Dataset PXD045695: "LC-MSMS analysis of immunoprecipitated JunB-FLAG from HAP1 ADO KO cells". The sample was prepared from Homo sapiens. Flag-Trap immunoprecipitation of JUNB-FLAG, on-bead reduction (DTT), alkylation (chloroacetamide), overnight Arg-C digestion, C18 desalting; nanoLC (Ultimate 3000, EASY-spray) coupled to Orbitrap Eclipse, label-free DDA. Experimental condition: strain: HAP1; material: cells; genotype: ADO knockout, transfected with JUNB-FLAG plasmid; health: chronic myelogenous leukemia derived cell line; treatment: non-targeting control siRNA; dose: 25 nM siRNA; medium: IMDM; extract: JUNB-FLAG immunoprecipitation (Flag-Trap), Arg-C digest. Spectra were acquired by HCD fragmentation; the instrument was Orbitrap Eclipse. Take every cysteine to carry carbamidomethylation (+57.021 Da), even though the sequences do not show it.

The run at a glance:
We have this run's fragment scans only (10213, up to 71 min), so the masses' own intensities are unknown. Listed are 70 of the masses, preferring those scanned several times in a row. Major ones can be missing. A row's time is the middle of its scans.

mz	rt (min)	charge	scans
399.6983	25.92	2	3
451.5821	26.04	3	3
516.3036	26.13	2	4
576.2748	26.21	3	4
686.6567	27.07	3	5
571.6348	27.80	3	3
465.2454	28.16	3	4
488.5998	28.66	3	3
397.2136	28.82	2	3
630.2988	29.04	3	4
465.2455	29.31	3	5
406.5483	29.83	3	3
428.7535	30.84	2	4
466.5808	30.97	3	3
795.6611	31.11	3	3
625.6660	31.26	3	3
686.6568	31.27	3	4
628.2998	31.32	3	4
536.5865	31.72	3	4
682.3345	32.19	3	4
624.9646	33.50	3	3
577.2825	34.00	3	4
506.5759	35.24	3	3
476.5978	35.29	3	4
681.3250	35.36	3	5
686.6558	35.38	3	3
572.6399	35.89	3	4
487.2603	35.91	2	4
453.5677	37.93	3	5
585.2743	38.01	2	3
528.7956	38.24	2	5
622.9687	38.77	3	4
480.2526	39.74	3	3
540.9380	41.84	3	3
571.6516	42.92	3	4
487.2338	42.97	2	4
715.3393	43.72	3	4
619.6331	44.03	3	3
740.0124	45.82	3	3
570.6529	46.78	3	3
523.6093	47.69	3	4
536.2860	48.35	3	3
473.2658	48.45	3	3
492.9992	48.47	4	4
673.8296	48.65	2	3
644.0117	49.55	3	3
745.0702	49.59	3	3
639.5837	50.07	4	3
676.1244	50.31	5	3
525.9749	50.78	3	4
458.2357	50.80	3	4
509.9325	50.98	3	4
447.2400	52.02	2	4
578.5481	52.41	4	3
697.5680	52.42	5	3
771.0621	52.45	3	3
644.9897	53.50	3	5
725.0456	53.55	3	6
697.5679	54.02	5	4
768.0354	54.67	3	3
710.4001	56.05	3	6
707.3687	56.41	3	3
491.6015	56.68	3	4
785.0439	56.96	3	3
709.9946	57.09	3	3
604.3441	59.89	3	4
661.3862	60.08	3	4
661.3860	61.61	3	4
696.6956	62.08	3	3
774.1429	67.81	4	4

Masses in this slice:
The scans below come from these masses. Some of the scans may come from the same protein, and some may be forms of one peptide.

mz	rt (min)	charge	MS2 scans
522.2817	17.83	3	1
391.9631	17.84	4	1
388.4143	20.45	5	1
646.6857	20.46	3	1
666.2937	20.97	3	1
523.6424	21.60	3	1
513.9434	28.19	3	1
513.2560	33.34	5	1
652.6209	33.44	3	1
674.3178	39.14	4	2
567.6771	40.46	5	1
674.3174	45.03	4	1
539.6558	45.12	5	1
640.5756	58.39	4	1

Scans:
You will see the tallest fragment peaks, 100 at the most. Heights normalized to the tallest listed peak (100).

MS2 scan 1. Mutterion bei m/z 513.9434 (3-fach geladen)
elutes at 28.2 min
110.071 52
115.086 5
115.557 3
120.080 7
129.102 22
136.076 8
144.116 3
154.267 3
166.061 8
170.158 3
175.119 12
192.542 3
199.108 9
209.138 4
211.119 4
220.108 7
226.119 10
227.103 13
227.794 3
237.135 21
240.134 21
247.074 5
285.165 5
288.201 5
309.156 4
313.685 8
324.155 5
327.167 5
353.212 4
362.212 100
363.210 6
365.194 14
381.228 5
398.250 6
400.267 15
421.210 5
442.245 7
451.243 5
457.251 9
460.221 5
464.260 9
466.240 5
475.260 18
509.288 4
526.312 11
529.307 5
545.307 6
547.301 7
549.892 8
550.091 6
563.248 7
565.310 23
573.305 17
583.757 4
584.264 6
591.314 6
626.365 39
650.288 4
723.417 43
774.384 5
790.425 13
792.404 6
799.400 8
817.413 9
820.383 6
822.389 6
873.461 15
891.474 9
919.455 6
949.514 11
Plausible peptides: {"EKYGIPEPPEPKR": "99%"}
Source protein: RNA-binding protein 10 (RBM10, P98175) (or a close relative)
What each peak is: 175.119 y1; 400.267 y3; 529.307 y4; 626.365 y5; 313.685 y5^2; 723.417 y6; 362.212 y6^2; 949.514 y8; 475.260 y8^2; 421.210 b3; 591.314 b5; 817.413 b7; 240.134 b2-H2O; 460.221 b4-H2O; 573.305 b5-H2O; 799.400 b7-H2O; 199.108 internal PE-CO; 227.103 internal PE; 324.155 internal PEP; 136.076 Y immonium

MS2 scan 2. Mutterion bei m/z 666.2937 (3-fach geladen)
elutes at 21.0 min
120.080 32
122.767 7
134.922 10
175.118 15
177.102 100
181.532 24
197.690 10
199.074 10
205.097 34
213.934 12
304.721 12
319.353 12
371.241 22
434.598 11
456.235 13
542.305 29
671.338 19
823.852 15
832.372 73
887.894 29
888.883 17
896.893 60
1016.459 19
Plausible peptides: {"GFEGSCSQKESEEGNPVR": "90%"}
Source protein: 17S U2 SnRNP complex component HTATSF1 (HTATSF1, O43719)
What each peak is: 175.118 y1; 371.241 y3; 542.305 y5; 671.338 y6; 1016.459 y9; 832.372 y15^2; 896.893 y16^2; 205.097 b2; 823.852 y15-NH3^2; 887.894 y16-H2O^2; 177.102 a2; 120.080 F immonium

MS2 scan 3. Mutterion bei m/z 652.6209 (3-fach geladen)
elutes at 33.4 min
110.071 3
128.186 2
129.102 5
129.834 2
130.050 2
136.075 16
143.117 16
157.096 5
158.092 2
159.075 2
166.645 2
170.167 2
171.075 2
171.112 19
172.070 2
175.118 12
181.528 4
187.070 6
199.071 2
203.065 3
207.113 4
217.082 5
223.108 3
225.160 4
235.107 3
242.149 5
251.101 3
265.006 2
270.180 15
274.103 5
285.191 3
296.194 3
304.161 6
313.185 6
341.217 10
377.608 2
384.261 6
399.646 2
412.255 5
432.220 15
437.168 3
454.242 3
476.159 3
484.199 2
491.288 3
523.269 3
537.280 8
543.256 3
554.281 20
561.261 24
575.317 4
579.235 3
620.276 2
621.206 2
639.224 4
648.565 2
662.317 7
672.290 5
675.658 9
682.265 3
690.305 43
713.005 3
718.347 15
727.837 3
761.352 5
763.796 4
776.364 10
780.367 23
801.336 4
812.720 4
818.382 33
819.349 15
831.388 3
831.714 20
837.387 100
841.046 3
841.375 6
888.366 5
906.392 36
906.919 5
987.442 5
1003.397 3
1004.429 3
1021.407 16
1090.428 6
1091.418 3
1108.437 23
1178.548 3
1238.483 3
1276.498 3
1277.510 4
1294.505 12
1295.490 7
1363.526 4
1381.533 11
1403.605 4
Plausible peptides: {"GLVAAYSGESDSEEEQER": "99%"}
Source protein: RNA-binding protein 10 (RBM10, P98175)
What each peak is: 175.118 y1; 304.161 y2; 432.220 y3; 561.261 y4; 690.305 y5; 819.349 y6; 1021.407 y8; 1108.437 y9; 1294.505 y11; 1381.533 y12; 171.112 b2; 270.180 b3; 341.217 b4; 412.255 b5; 575.317 b6; 158.092 y1-NH3; 543.256 y4-H2O; 672.290 y5-H2O; 801.336 y6-H2O; 888.366 y7-H2O; 1003.397 y8-H2O; 1090.428 y9-H2O; 1091.418 y9-NH3; 1276.498 y11-H2O; 1363.526 y12-H2O; 682.265 y12-H2O^2; 763.796 y13-H2O^2; 143.117 a2; 384.261 a5; 159.075 internal GE-CO; 187.070 internal GE; 199.071 internal ES-H2O; 203.065 internal SD; 207.113 internal AY-CO; 217.082 internal ES; 223.108 internal YS-CO; 235.107 internal AY; 242.149 internal VAA; 251.101 internal YS; 274.103 internal SGE; 437.168 internal YSGE; 136.075 Y immonium; 1277.510 y11-H2O isotope

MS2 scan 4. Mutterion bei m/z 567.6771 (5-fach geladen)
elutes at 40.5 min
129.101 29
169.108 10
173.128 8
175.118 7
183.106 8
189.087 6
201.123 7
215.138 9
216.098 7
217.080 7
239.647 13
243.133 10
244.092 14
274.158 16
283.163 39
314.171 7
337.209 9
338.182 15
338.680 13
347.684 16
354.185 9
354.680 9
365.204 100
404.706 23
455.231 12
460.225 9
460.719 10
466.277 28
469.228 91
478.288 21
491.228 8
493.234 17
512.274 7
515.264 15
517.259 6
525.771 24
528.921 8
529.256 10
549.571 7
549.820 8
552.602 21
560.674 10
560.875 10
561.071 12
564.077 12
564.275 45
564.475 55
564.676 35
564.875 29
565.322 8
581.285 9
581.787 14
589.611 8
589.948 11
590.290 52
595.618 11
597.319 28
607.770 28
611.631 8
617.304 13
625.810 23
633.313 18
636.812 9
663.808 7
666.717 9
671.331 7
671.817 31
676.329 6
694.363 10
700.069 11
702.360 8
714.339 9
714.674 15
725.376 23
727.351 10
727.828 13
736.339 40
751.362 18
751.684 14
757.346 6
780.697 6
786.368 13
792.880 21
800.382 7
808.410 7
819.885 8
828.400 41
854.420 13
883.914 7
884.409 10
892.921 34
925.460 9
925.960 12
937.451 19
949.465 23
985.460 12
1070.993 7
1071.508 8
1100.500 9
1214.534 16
Plausible peptides: {"RAHLSENELEALEKNDMEQMKYR": "99%"}
Source protein: RNA-binding protein 10 (RBM10, P98175)
What each peak is: 175.118 y1; 338.182 y2; 466.277 y3; 597.319 y4; 725.376 y5; 854.420 y6; 985.460 y7; 493.234 y7^2; 1100.500 y8; 1214.534 y9; 607.770 y9^2; 671.817 y10^2; 736.339 y11^2; 491.228 y11^3; 792.880 y12^2; 528.921 y12^3; 828.400 y13^2; 552.602 y13^3; 892.921 y14^2; 595.618 y14^3; 949.465 y15^2; 633.313 y15^3; 676.329 y16^3; 1070.993 y17^2; 714.339 y17^3; 757.346 y18^3; 786.368 y19^3; 365.204 b3; 183.106 b3^2; 478.288 b4; 239.647 b4^2; 565.322 b5; 283.163 b5^2; 694.363 b6; 347.684 b6^2; 808.410 b7; 404.706 b7^2; 937.451 b8; 469.228 b8^2; 525.771 b9^2; 590.290 b10^2; 625.810 b11^2; 455.231 b12^3; 925.460 b16^2; 617.304 b16^3; 354.680 y5-NH3^2; 727.828 y11-NH3^2; 819.885 y13-NH3^2; 883.914 y14-H2O^2; 884.409 y14-NH3^2; 274.158 b5-H2O^2; 338.680 b6-H2O^2; 460.225 b8-H2O^2; 460.719 b8-NH3^2; 517.259 b9-NH3^2; 581.285 b10-H2O^2; 581.787 b10-NH3^2; 337.209 a3; 564.077 parent-H2O^5; 564.275 parent-NH3^5; 173.128 internal LS-CO; 189.087 internal SE-CO; 201.123 internal LS; 215.138 internal EL-CO; 216.098 internal EN-CO; 217.080 internal SE; 243.133 internal EL; 244.092 internal EN; 314.171 internal LEA; 529.256 y12^3 isotope; 564.475 parent-NH3^5 isotope; 564.676 parent-NH3^5 2nd isotope; 564.875 parent-NH3^5 3rd isotope; 714.674 y17^3 isotope; 925.960 b16^2 isotope

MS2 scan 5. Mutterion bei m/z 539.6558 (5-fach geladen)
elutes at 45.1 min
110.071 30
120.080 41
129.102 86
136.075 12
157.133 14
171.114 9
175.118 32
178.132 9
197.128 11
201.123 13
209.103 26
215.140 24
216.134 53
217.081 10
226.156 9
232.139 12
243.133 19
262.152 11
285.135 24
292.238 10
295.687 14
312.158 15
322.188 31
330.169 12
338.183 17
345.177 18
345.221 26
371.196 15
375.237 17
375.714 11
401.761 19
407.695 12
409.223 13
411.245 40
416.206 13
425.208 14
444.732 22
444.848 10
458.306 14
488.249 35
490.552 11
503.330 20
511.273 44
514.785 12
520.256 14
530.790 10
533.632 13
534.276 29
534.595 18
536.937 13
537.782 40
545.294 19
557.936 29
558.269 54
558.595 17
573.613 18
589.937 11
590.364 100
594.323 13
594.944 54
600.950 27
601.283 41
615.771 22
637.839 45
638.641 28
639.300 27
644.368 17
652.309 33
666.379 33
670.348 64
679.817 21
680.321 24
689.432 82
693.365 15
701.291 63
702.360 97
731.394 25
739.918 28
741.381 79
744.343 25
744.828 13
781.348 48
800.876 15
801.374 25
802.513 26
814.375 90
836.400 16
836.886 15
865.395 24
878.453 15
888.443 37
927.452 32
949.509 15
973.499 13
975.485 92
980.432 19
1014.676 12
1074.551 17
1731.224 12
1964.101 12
Plausible peptides: {"AHLSENELEALEKNDMEQM(ox)KYR": "85%", "AHLSENELEALEKNDM(ox)EQMKYR": "10%"}
Positional isomers that this scan does not fully resolve.
Source protein: RNA-binding protein 10 (RBM10, P98175)
What each peak is, taking the likeliest candidate: 175.118 y1; 338.183 y2; 741.381 y5; 371.196 y5^2; 615.771 y9^2; 679.817 y10^2; 744.343 y11^2; 800.876 y12^2; 836.400 y13^2; 557.936 y13^3; 600.950 y14^3; 638.641 y15^3; 209.103 b2; 322.188 b3; 409.223 b4; 652.309 b6; 781.348 b7; 520.256 b5-H2O; 110.071 H immonium; 136.075 Y immonium; 558.269 y13^3 isotope; 601.283 y14^3 isotope; 680.321 y10^2 isotope; 801.374 y12^2 isotope
Likely also present: HFEATDILVSKISR (3+), giving 262.152 y2; 285.135 b2; 375.237 y3; 503.330 y4; 590.364 y5; 689.432 y6; 701.291 b6; 814.375 b7

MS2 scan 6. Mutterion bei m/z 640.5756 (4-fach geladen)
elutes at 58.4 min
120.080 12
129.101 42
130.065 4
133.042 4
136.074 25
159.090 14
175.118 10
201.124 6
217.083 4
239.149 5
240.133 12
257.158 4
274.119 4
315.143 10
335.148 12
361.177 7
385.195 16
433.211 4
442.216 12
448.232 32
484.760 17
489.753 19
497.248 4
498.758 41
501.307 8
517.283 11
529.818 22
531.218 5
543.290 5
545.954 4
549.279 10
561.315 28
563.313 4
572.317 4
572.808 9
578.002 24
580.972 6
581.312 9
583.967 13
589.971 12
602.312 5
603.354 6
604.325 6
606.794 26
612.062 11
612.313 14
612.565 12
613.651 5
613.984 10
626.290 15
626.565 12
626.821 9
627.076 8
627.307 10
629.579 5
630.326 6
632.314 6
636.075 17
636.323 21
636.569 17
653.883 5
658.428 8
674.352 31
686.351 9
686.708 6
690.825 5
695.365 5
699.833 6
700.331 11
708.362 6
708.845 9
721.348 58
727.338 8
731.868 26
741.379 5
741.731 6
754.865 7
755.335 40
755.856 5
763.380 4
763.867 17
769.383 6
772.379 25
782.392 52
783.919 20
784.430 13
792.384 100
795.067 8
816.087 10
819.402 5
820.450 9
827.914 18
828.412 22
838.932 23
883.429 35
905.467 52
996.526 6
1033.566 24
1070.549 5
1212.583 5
Plausible peptides: {"GGPEREEKLTDWQKLACLLCR": "99%"}
Source protein: RNA-binding protein 10 (RBM10, P98175)
What each peak is: 175.118 y1; 335.148 y2; 448.232 y3; 561.315 y4; 721.348 y5; 361.177 y5^2; 792.384 y6; 905.467 y7; 1033.566 y8; 517.283 y8^2; 581.312 y9^2; 674.352 y10^2; 731.868 y11^2; 782.392 y12^2; 838.932 y13^2; 612.062 y19^4; 497.248 b5; 626.290 b6; 755.335 b7; 883.429 b8; 442.216 b8^2; 498.758 b9^2; 549.279 b10^2; 1212.583 b11; 606.794 b11^2; 699.833 b12^2; 763.867 b13^2; 827.914 b14^2; 589.971 b15^3; 613.651 b16^3; 572.808 y9-NH3^2; 433.211 b8-H2O^2; 489.753 b9-H2O^2; 690.825 b12-H2O^2; 754.865 b13-H2O^2; 819.402 b14-NH3^2; 727.338 a7; 636.075 parent-H2O^4; 636.323 parent-NH3^4; 217.083 internal TD; 257.158 internal QK; 274.119 internal CL; 315.143 internal WQ; 531.218 internal TDWQ; 543.290 internal REEK; 769.383 internal PEREEK; 133.042 C(cam) immonium; 159.090 W immonium; 612.313 y19^4 isotope; 612.565 y19^4 2nd isotope; 613.984 b16^3 isotope; 636.569 parent-NH3^4 isotope; 828.412 b14^2 isotope

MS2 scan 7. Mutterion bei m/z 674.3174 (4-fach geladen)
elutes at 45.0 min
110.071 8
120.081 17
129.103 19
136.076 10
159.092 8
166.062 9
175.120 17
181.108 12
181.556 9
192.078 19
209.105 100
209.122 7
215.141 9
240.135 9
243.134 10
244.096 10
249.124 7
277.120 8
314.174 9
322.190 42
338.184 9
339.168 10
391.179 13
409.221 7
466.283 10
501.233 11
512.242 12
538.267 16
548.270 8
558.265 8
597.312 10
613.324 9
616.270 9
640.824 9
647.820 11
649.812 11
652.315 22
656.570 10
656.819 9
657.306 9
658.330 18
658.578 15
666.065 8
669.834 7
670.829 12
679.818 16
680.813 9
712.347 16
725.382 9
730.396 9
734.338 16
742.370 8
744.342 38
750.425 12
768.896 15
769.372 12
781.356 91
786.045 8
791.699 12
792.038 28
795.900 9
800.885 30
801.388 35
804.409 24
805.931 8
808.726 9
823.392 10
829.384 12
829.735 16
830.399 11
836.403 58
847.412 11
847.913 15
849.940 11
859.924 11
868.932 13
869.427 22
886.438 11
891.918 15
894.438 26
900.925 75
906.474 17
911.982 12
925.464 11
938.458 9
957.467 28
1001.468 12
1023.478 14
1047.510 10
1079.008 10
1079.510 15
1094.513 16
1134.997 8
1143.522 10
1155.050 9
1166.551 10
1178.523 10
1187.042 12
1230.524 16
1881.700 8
The same neutral mass as scan 5, at another charge and at about the same time. A modification may sit on another residue here, which would move the fragments between the two sites. The peaks in common include that scan's b6, b7, y1, y2, y10^2, y11^2, y12^2 and y13^2.
Plausible peptides: {"AHLSENELEALEKNDM(ox)EQMKYR": "95%"}
Source protein: RNA-binding protein 10 (RBM10, P98175)
What each peak is: 175.120 y1; 338.184 y2; 466.283 y3; 597.312 y4; 725.382 y5; 1001.468 y7; 501.233 y7^2; 1230.524 y9; 679.818 y10^2; 744.342 y11^2; 800.885 y12^2; 836.403 y13^2; 900.925 y14^2; 957.467 y15^2; 1079.008 y17^2; 1143.522 y18^2; 1187.042 y19^2; 791.699 y19^3; 829.384 y20^3; 209.105 b2; 322.190 b3; 409.221 b4; 538.267 b5; 652.315 b6; 781.356 b7; 391.179 b7^2; 894.438 b8; 1023.478 b9; 512.242 b9^2; 1094.513 b10; 847.412 b15^2; 657.306 b17^3; 647.820 y10-CH4SO^2; 891.918 y14-H2O^2; 925.464 y15-CH4SO^2; 1134.997 y18-NH3^2; 1155.050 y19-CH4SO^2; 1178.523 y19-NH3^2; 181.108 a2; 215.141 internal EL-CO; 243.134 internal EL; 244.096 internal EN; 314.174 internal LEA; 110.071 H immonium; 136.076 Y immonium; 792.038 y19^3 isotope; 801.388 y12^2 isotope; 847.913 b15^2 isotope; 1079.510 y17^2 isotope

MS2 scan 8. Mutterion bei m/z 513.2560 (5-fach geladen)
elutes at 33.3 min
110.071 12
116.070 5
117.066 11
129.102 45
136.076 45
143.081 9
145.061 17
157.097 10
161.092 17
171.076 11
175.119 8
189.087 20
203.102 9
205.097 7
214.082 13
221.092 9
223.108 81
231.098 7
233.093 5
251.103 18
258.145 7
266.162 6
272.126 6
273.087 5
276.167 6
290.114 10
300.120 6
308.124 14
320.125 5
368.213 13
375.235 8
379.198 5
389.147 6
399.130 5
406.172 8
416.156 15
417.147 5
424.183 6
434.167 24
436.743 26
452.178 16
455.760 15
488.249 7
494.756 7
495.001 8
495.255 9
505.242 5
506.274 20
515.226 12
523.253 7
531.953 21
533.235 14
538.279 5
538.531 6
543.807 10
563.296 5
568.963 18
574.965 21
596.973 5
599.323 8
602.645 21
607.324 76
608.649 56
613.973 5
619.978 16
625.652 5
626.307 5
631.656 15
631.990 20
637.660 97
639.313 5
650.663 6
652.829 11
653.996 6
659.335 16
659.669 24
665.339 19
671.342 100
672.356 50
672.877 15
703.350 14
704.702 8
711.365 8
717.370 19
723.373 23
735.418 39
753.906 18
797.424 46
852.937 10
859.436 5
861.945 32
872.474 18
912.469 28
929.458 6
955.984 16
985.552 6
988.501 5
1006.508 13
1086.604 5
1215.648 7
Plausible peptides: {"GSSYGVTSTESYKETLHKTMVTR": "99%"}
Source protein: RNA-binding protein 10 (RBM10, P98175)
What each peak is: 175.119 y1; 276.167 y2; 375.235 y3; 506.274 y4; 607.324 y5; 735.418 y6; 368.213 y6^2; 872.474 y7; 436.743 y7^2; 985.552 y8; 1086.604 y9; 543.807 y9^2; 1215.648 y10; 753.906 y12^2; 797.424 y13^2; 531.953 y13^3; 861.945 y14^2; 574.965 y14^3; 912.469 y15^2; 608.649 y15^3; 955.984 y16^2; 637.660 y16^3; 1006.508 y17^2; 671.342 y17^3; 723.373 y19^3; 145.061 b2; 452.178 b5; 599.323 y10-H2O^2; 852.937 y14-H2O^2; 214.082 b3-H2O; 434.167 b5-H2O; 533.235 b6-H2O; 117.066 a2; 424.183 a5; 129.102 internal GV-CO; 157.097 internal GV; 161.092 internal TS-CO; 171.076 internal TS-H2O; 189.087 internal TS; 203.102 internal TE-CO; 221.092 internal YG; 223.108 internal SY-CO; 231.098 internal TE; 233.093 internal SY-H2O; 251.103 internal SY; 258.145 internal KE; 266.162 internal HK; 290.114 internal SYG-H2O; 308.124 internal SYG; 379.198 internal SYK; 110.071 H immonium; 136.076 Y immonium

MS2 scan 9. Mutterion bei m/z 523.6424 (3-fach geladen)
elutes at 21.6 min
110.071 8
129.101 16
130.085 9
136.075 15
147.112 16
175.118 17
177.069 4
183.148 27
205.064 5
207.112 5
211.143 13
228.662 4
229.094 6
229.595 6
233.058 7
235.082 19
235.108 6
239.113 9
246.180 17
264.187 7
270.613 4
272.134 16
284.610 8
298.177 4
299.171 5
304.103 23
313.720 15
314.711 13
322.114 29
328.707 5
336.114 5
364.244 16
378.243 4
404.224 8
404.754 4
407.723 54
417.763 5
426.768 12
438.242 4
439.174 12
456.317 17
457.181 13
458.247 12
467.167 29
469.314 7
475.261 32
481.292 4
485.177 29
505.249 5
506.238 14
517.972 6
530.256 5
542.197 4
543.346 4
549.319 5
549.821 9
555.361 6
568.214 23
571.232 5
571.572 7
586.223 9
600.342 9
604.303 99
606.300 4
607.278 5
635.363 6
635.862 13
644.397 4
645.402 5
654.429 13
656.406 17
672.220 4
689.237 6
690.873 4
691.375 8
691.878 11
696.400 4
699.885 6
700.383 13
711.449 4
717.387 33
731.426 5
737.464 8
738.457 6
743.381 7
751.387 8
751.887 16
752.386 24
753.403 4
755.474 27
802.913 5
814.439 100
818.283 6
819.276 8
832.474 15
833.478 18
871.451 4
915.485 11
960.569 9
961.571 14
Plausible peptides: {"KKQGIVTPIEAQTR": "99%"}
Source protein: RNA-binding protein 10 (RBM10, P98175)
What each peak is: 175.118 y1; 404.224 y3; 475.261 y4; 604.303 y5; 717.387 y6; 814.439 y7; 407.723 y7^2; 915.485 y8; 458.247 y8^2; 438.242 y12^3; 129.101 b2^2; 555.361 b5; 654.429 b6; 755.474 b7; 378.243 b7^2; 426.768 b8^2; 737.464 b7-H2O; 417.763 b8-H2O^2; 298.177 internal VTP; 299.171 internal QGI

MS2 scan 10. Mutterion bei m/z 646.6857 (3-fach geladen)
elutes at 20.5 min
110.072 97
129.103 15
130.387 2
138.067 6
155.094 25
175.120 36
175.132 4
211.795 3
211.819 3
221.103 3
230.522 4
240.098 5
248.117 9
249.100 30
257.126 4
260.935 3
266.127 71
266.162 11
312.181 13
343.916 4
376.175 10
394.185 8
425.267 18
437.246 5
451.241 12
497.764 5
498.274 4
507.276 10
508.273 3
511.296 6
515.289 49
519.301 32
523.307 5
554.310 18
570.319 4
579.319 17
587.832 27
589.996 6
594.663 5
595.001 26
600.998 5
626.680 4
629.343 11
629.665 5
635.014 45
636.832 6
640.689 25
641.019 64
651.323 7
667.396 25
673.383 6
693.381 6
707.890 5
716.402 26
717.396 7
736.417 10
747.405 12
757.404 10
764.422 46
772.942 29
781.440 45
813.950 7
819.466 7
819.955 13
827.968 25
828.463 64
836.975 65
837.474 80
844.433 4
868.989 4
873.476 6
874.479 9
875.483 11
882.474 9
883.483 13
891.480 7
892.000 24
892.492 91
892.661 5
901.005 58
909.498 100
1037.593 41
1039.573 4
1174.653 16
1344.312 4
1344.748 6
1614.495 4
Plausible peptides: {"HQQLSGLHKQNLEIHR": "99%"}
Source protein: RNA-binding protein 10 (RBM10, P98175)
What each peak is: 175.120 y1; 312.181 y2; 425.267 y3; 554.310 y4; 667.396 y5; 781.440 y6; 909.498 y7; 1037.593 y8; 519.301 y8^2; 1174.653 y9; 587.832 y9^2; 716.402 y12^2; 772.942 y13^2; 836.975 y14^2; 901.005 y15^2; 266.127 b2; 394.185 b3; 507.276 b4; 651.323 b6; 764.422 b7; 451.241 b8^2; 515.289 b9^2; 579.319 b10^2; 757.404 b13^2; 813.950 b14^2; 882.474 b15^2; 891.480 y7-H2O; 707.890 y12-NH3^2; 827.968 y14-H2O^2; 828.463 y14-NH3^2; 892.000 y15-H2O^2; 892.492 y15-NH3^2; 248.117 b2-H2O; 249.100 b2-NH3; 376.175 b3-H2O; 570.319 b10-H2O^2; 873.476 b15-H2O^2; 736.417 a7; 640.689 parent-H2O^3; 641.019 parent-NH3^3; 257.126 internal QQ; 266.162 internal HK; 110.072 H immonium; 837.474 y14^2 isotope

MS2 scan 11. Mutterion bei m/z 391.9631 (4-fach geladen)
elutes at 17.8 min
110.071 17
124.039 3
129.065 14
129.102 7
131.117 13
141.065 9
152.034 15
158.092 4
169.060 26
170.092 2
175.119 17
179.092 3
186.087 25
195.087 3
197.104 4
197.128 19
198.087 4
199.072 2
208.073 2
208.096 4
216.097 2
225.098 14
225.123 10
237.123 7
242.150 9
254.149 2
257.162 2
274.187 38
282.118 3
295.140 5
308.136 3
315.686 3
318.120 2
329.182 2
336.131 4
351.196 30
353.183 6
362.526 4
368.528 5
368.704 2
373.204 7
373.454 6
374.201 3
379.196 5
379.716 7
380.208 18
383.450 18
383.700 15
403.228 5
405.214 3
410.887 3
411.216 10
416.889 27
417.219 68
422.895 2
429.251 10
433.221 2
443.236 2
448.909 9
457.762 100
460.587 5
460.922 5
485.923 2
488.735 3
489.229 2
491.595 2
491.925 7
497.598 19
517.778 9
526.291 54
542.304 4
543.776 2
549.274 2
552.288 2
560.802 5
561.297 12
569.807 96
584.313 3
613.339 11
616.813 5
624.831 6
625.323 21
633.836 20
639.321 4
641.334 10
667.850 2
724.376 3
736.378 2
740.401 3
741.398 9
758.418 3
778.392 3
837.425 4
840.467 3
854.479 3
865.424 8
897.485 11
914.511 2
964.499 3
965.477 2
Plausible peptides: {"GQLQSHGVQAREVR": "99%"}
Source protein: RNA-binding protein 10 (RBM10, P98175)
What each peak is: 175.119 y1; 274.187 y2; 403.228 y3; 315.686 y5^2; 758.418 y6; 379.716 y6^2; 429.251 y7^2; 914.511 y8; 457.762 y8^2; 526.291 y9^2; 351.196 y9^3; 569.807 y10^2; 380.208 y10^3; 633.836 y11^2; 422.895 y11^3; 460.587 y12^3; 186.087 b2; 257.162 y2-NH3; 542.304 y4-NH3; 613.339 y5-NH3; 741.398 y6-NH3; 840.467 y7-NH3; 897.485 y8-NH3; 517.778 y9-NH3^2; 560.802 y10-H2O^2; 561.297 y10-NH3^2; 624.831 y11-H2O^2; 625.323 y11-NH3^2; 169.060 b2-NH3; 158.092 a2; 195.087 internal HG; 197.104 internal SH-CO; 198.087 internal QS-H2O; 216.097 internal QS; 225.098 internal SH; 242.150 internal QL; 282.118 internal SHG; 329.182 internal LQS; 110.071 H immonium; 460.922 y12^3 isotope

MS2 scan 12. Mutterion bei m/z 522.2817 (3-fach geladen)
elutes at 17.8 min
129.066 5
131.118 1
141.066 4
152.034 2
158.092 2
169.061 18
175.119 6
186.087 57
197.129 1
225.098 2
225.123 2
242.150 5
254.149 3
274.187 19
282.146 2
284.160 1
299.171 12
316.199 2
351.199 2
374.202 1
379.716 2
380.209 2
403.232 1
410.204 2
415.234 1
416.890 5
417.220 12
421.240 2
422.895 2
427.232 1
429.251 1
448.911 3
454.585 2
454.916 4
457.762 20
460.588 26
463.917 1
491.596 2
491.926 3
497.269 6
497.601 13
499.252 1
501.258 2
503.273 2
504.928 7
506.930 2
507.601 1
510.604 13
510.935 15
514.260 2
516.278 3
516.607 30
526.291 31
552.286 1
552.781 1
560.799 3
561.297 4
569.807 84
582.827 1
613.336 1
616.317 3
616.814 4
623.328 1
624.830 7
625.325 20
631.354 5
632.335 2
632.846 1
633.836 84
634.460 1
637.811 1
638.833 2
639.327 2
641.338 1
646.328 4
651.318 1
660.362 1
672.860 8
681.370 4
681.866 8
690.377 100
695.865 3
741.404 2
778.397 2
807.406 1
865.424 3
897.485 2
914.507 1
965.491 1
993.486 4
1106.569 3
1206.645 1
Same neutral mass as scan 11, at another charge and at about the same time. Shared peaks include that scan's y7^2, y8, y8^2, y9^2, y10^2, y11^2, y11^3 and y12^3.
Plausible peptides: {"GQLQSHGVQAREVR": "99%"}
Source protein: RNA-binding protein 10 (RBM10, P98175)
What each peak is: 175.119 y1; 274.187 y2; 403.232 y3; 379.716 y6^2; 429.251 y7^2; 914.507 y8; 457.762 y8^2; 526.291 y9^2; 569.807 y10^2; 633.836 y11^2; 422.895 y11^3; 690.377 y12^2; 460.588 y12^3; 503.273 y13^3; 186.087 b2; 299.171 b3; 427.232 b4; 514.260 b5; 651.318 b6; 807.406 b8; 646.328 b12^2; 695.865 b13^2; 613.336 y5-NH3; 741.404 y6-NH3; 897.485 y8-NH3; 560.799 y10-H2O^2; 561.297 y10-NH3^2; 624.830 y11-H2O^2; 625.325 y11-NH3^2; 681.370 y12-H2O^2; 681.866 y12-NH3^2; 169.061 b2-NH3; 282.146 b3-NH3; 410.204 b4-NH3; 637.811 b12-NH3^2; 158.092 a2; 623.328 a6; 516.278 parent-H2O^3; 516.607 parent-NH3^3; 225.098 internal SH; 242.150 internal QL

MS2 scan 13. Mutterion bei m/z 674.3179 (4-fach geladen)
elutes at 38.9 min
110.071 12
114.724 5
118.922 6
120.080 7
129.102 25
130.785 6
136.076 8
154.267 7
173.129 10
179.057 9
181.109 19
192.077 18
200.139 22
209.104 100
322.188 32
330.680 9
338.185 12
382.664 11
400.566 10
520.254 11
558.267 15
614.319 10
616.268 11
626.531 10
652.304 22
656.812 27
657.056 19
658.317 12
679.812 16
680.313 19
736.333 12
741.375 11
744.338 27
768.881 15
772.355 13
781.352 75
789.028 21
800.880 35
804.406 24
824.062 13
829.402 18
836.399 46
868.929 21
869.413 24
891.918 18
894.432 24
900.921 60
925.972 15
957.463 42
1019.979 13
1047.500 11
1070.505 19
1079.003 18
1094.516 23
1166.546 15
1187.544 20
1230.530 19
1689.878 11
The same neutral mass as scan 5, in a different charge state, but 6 min earlier. Recurring here: that scan's b6, b7, y2, y5, y10^2, y11^2, y12^2 and y13^2.
Plausible peptides: {"AHLSENELEALEKNDMEQM(ox)KYR": "95%", "AHLSENELEALEKNDM(ox)EQMKYR": "5%"}
Positional isomers that this scan does not fully resolve.
Source protein: RNA-binding protein 10 (RBM10, P98175)
What each peak is, taking the likeliest candidate: 338.185 y2; 741.375 y5; 1230.530 y9; 679.812 y10^2; 744.338 y11^2; 800.880 y12^2; 836.399 y13^2; 900.921 y14^2; 957.463 y15^2; 1079.003 y17^2; 209.104 b2; 322.188 b3; 652.304 b6; 781.352 b7; 894.432 b8; 1094.516 b10; 768.881 y12-CH4SO^2; 891.918 y14-H2O^2; 520.254 b5-H2O; 382.664 b7-NH3^2; 181.109 a2; 658.317 parent-CH4SO^4; 110.071 H immonium; 136.076 Y immonium; 680.313 y10^2 isotope

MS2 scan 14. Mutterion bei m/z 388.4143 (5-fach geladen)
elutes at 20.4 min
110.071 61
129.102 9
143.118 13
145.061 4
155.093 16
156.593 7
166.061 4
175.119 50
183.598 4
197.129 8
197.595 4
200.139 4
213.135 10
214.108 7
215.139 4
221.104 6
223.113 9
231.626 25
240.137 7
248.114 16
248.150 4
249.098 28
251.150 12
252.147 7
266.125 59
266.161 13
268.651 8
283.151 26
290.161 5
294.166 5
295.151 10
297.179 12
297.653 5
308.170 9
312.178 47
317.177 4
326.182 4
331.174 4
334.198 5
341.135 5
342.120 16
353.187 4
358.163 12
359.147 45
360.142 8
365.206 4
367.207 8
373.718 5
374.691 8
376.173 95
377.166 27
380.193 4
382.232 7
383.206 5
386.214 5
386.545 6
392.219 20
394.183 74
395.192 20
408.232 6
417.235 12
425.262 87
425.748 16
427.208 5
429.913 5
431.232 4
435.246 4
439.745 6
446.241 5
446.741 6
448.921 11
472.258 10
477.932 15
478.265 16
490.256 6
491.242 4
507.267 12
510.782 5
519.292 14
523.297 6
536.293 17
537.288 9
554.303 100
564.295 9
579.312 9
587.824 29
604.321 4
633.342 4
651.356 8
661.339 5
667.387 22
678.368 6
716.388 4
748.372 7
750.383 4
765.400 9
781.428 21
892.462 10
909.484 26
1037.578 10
Same neutral mass as scan 10, in a different charge state and at about the same time. Shared peaks include scan 10's y4, y5, y6, y7, y8, y8^2, y9^2 and y12^2.
Plausible peptides: {"HQQLSGLHKQNLEIHR": "99%"}
Source protein: RNA-binding protein 10 (RBM10, P98175)
What each peak is: 175.119 y1; 312.178 y2; 156.593 y2^2; 425.262 y3; 213.135 y3^2; 554.303 y4; 667.387 y5; 334.198 y5^2; 781.428 y6; 909.484 y7; 1037.578 y8; 519.292 y8^2; 587.824 y9^2; 392.219 y9^3; 429.913 y10^3; 448.921 y11^3; 716.388 y12^2; 477.932 y12^3; 266.125 b2; 394.183 b3; 197.595 b3^2; 507.267 b4; 297.653 b5^2; 579.312 b10^2; 386.545 b10^3; 294.166 y2-H2O; 295.151 y2-NH3; 408.232 y3-NH3; 536.293 y4-H2O; 268.651 y4-H2O^2; 892.462 y7-NH3; 446.241 y7-H2O^2; 510.782 y8-NH3^2; 248.114 b2-H2O; 249.098 b2-NH3; 376.173 b3-H2O; 145.061 internal SG; 251.150 internal LH; 266.161 internal HK; 308.170 internal GLH; 380.193 internal EIH; 110.071 H immonium; 478.265 y12^3 isotope

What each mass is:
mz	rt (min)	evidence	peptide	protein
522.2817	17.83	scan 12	GQLQSHGVQAREVR	RBM10
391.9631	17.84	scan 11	GQLQSHGVQAREVR	RBM10
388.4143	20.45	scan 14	HQQLSGLHKQNLEIHR	RBM10
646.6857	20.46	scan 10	HQQLSGLHKQNLEIHR	RBM10
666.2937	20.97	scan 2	GFEGSCSQKESEEGNPVR	HTATSF1
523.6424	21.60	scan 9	KKQGIVTPIEAQTR	RBM10
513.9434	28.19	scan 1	EKYGIPEPPEPKR	RBM10 (or a close relative)
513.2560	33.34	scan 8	GSSYGVTSTESYKETLHKTMVTR	RBM10
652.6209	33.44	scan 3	GLVAAYSGESDSEEEQER	RBM10
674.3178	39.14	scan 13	AHLSENELEALEKNDMEQM(ox)KYR (site uncertain)	RBM10
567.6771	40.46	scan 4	RAHLSENELEALEKNDMEQMKYR	RBM10
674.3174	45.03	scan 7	AHLSENELEALEKNDM(ox)EQMKYR	RBM10
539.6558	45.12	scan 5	AHLSENELEALEKNDMEQM(ox)KYR (site uncertain)	RBM10
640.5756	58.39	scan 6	GGPEREEKLTDWQKLACLLCR	RBM10

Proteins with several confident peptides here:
- Scans 1, 3, 4, 5, 6, 7, 8, 9, 10, 11, 12, 13 and 14: 9 peptides of RNA-binding protein 10 (RBM10, P98175). These scans cover residues 147-160, 727-765, 777-815, 823-835, 880-893 and 903-925 of its 930 residues. 1 of the peptides could also come from a close relative.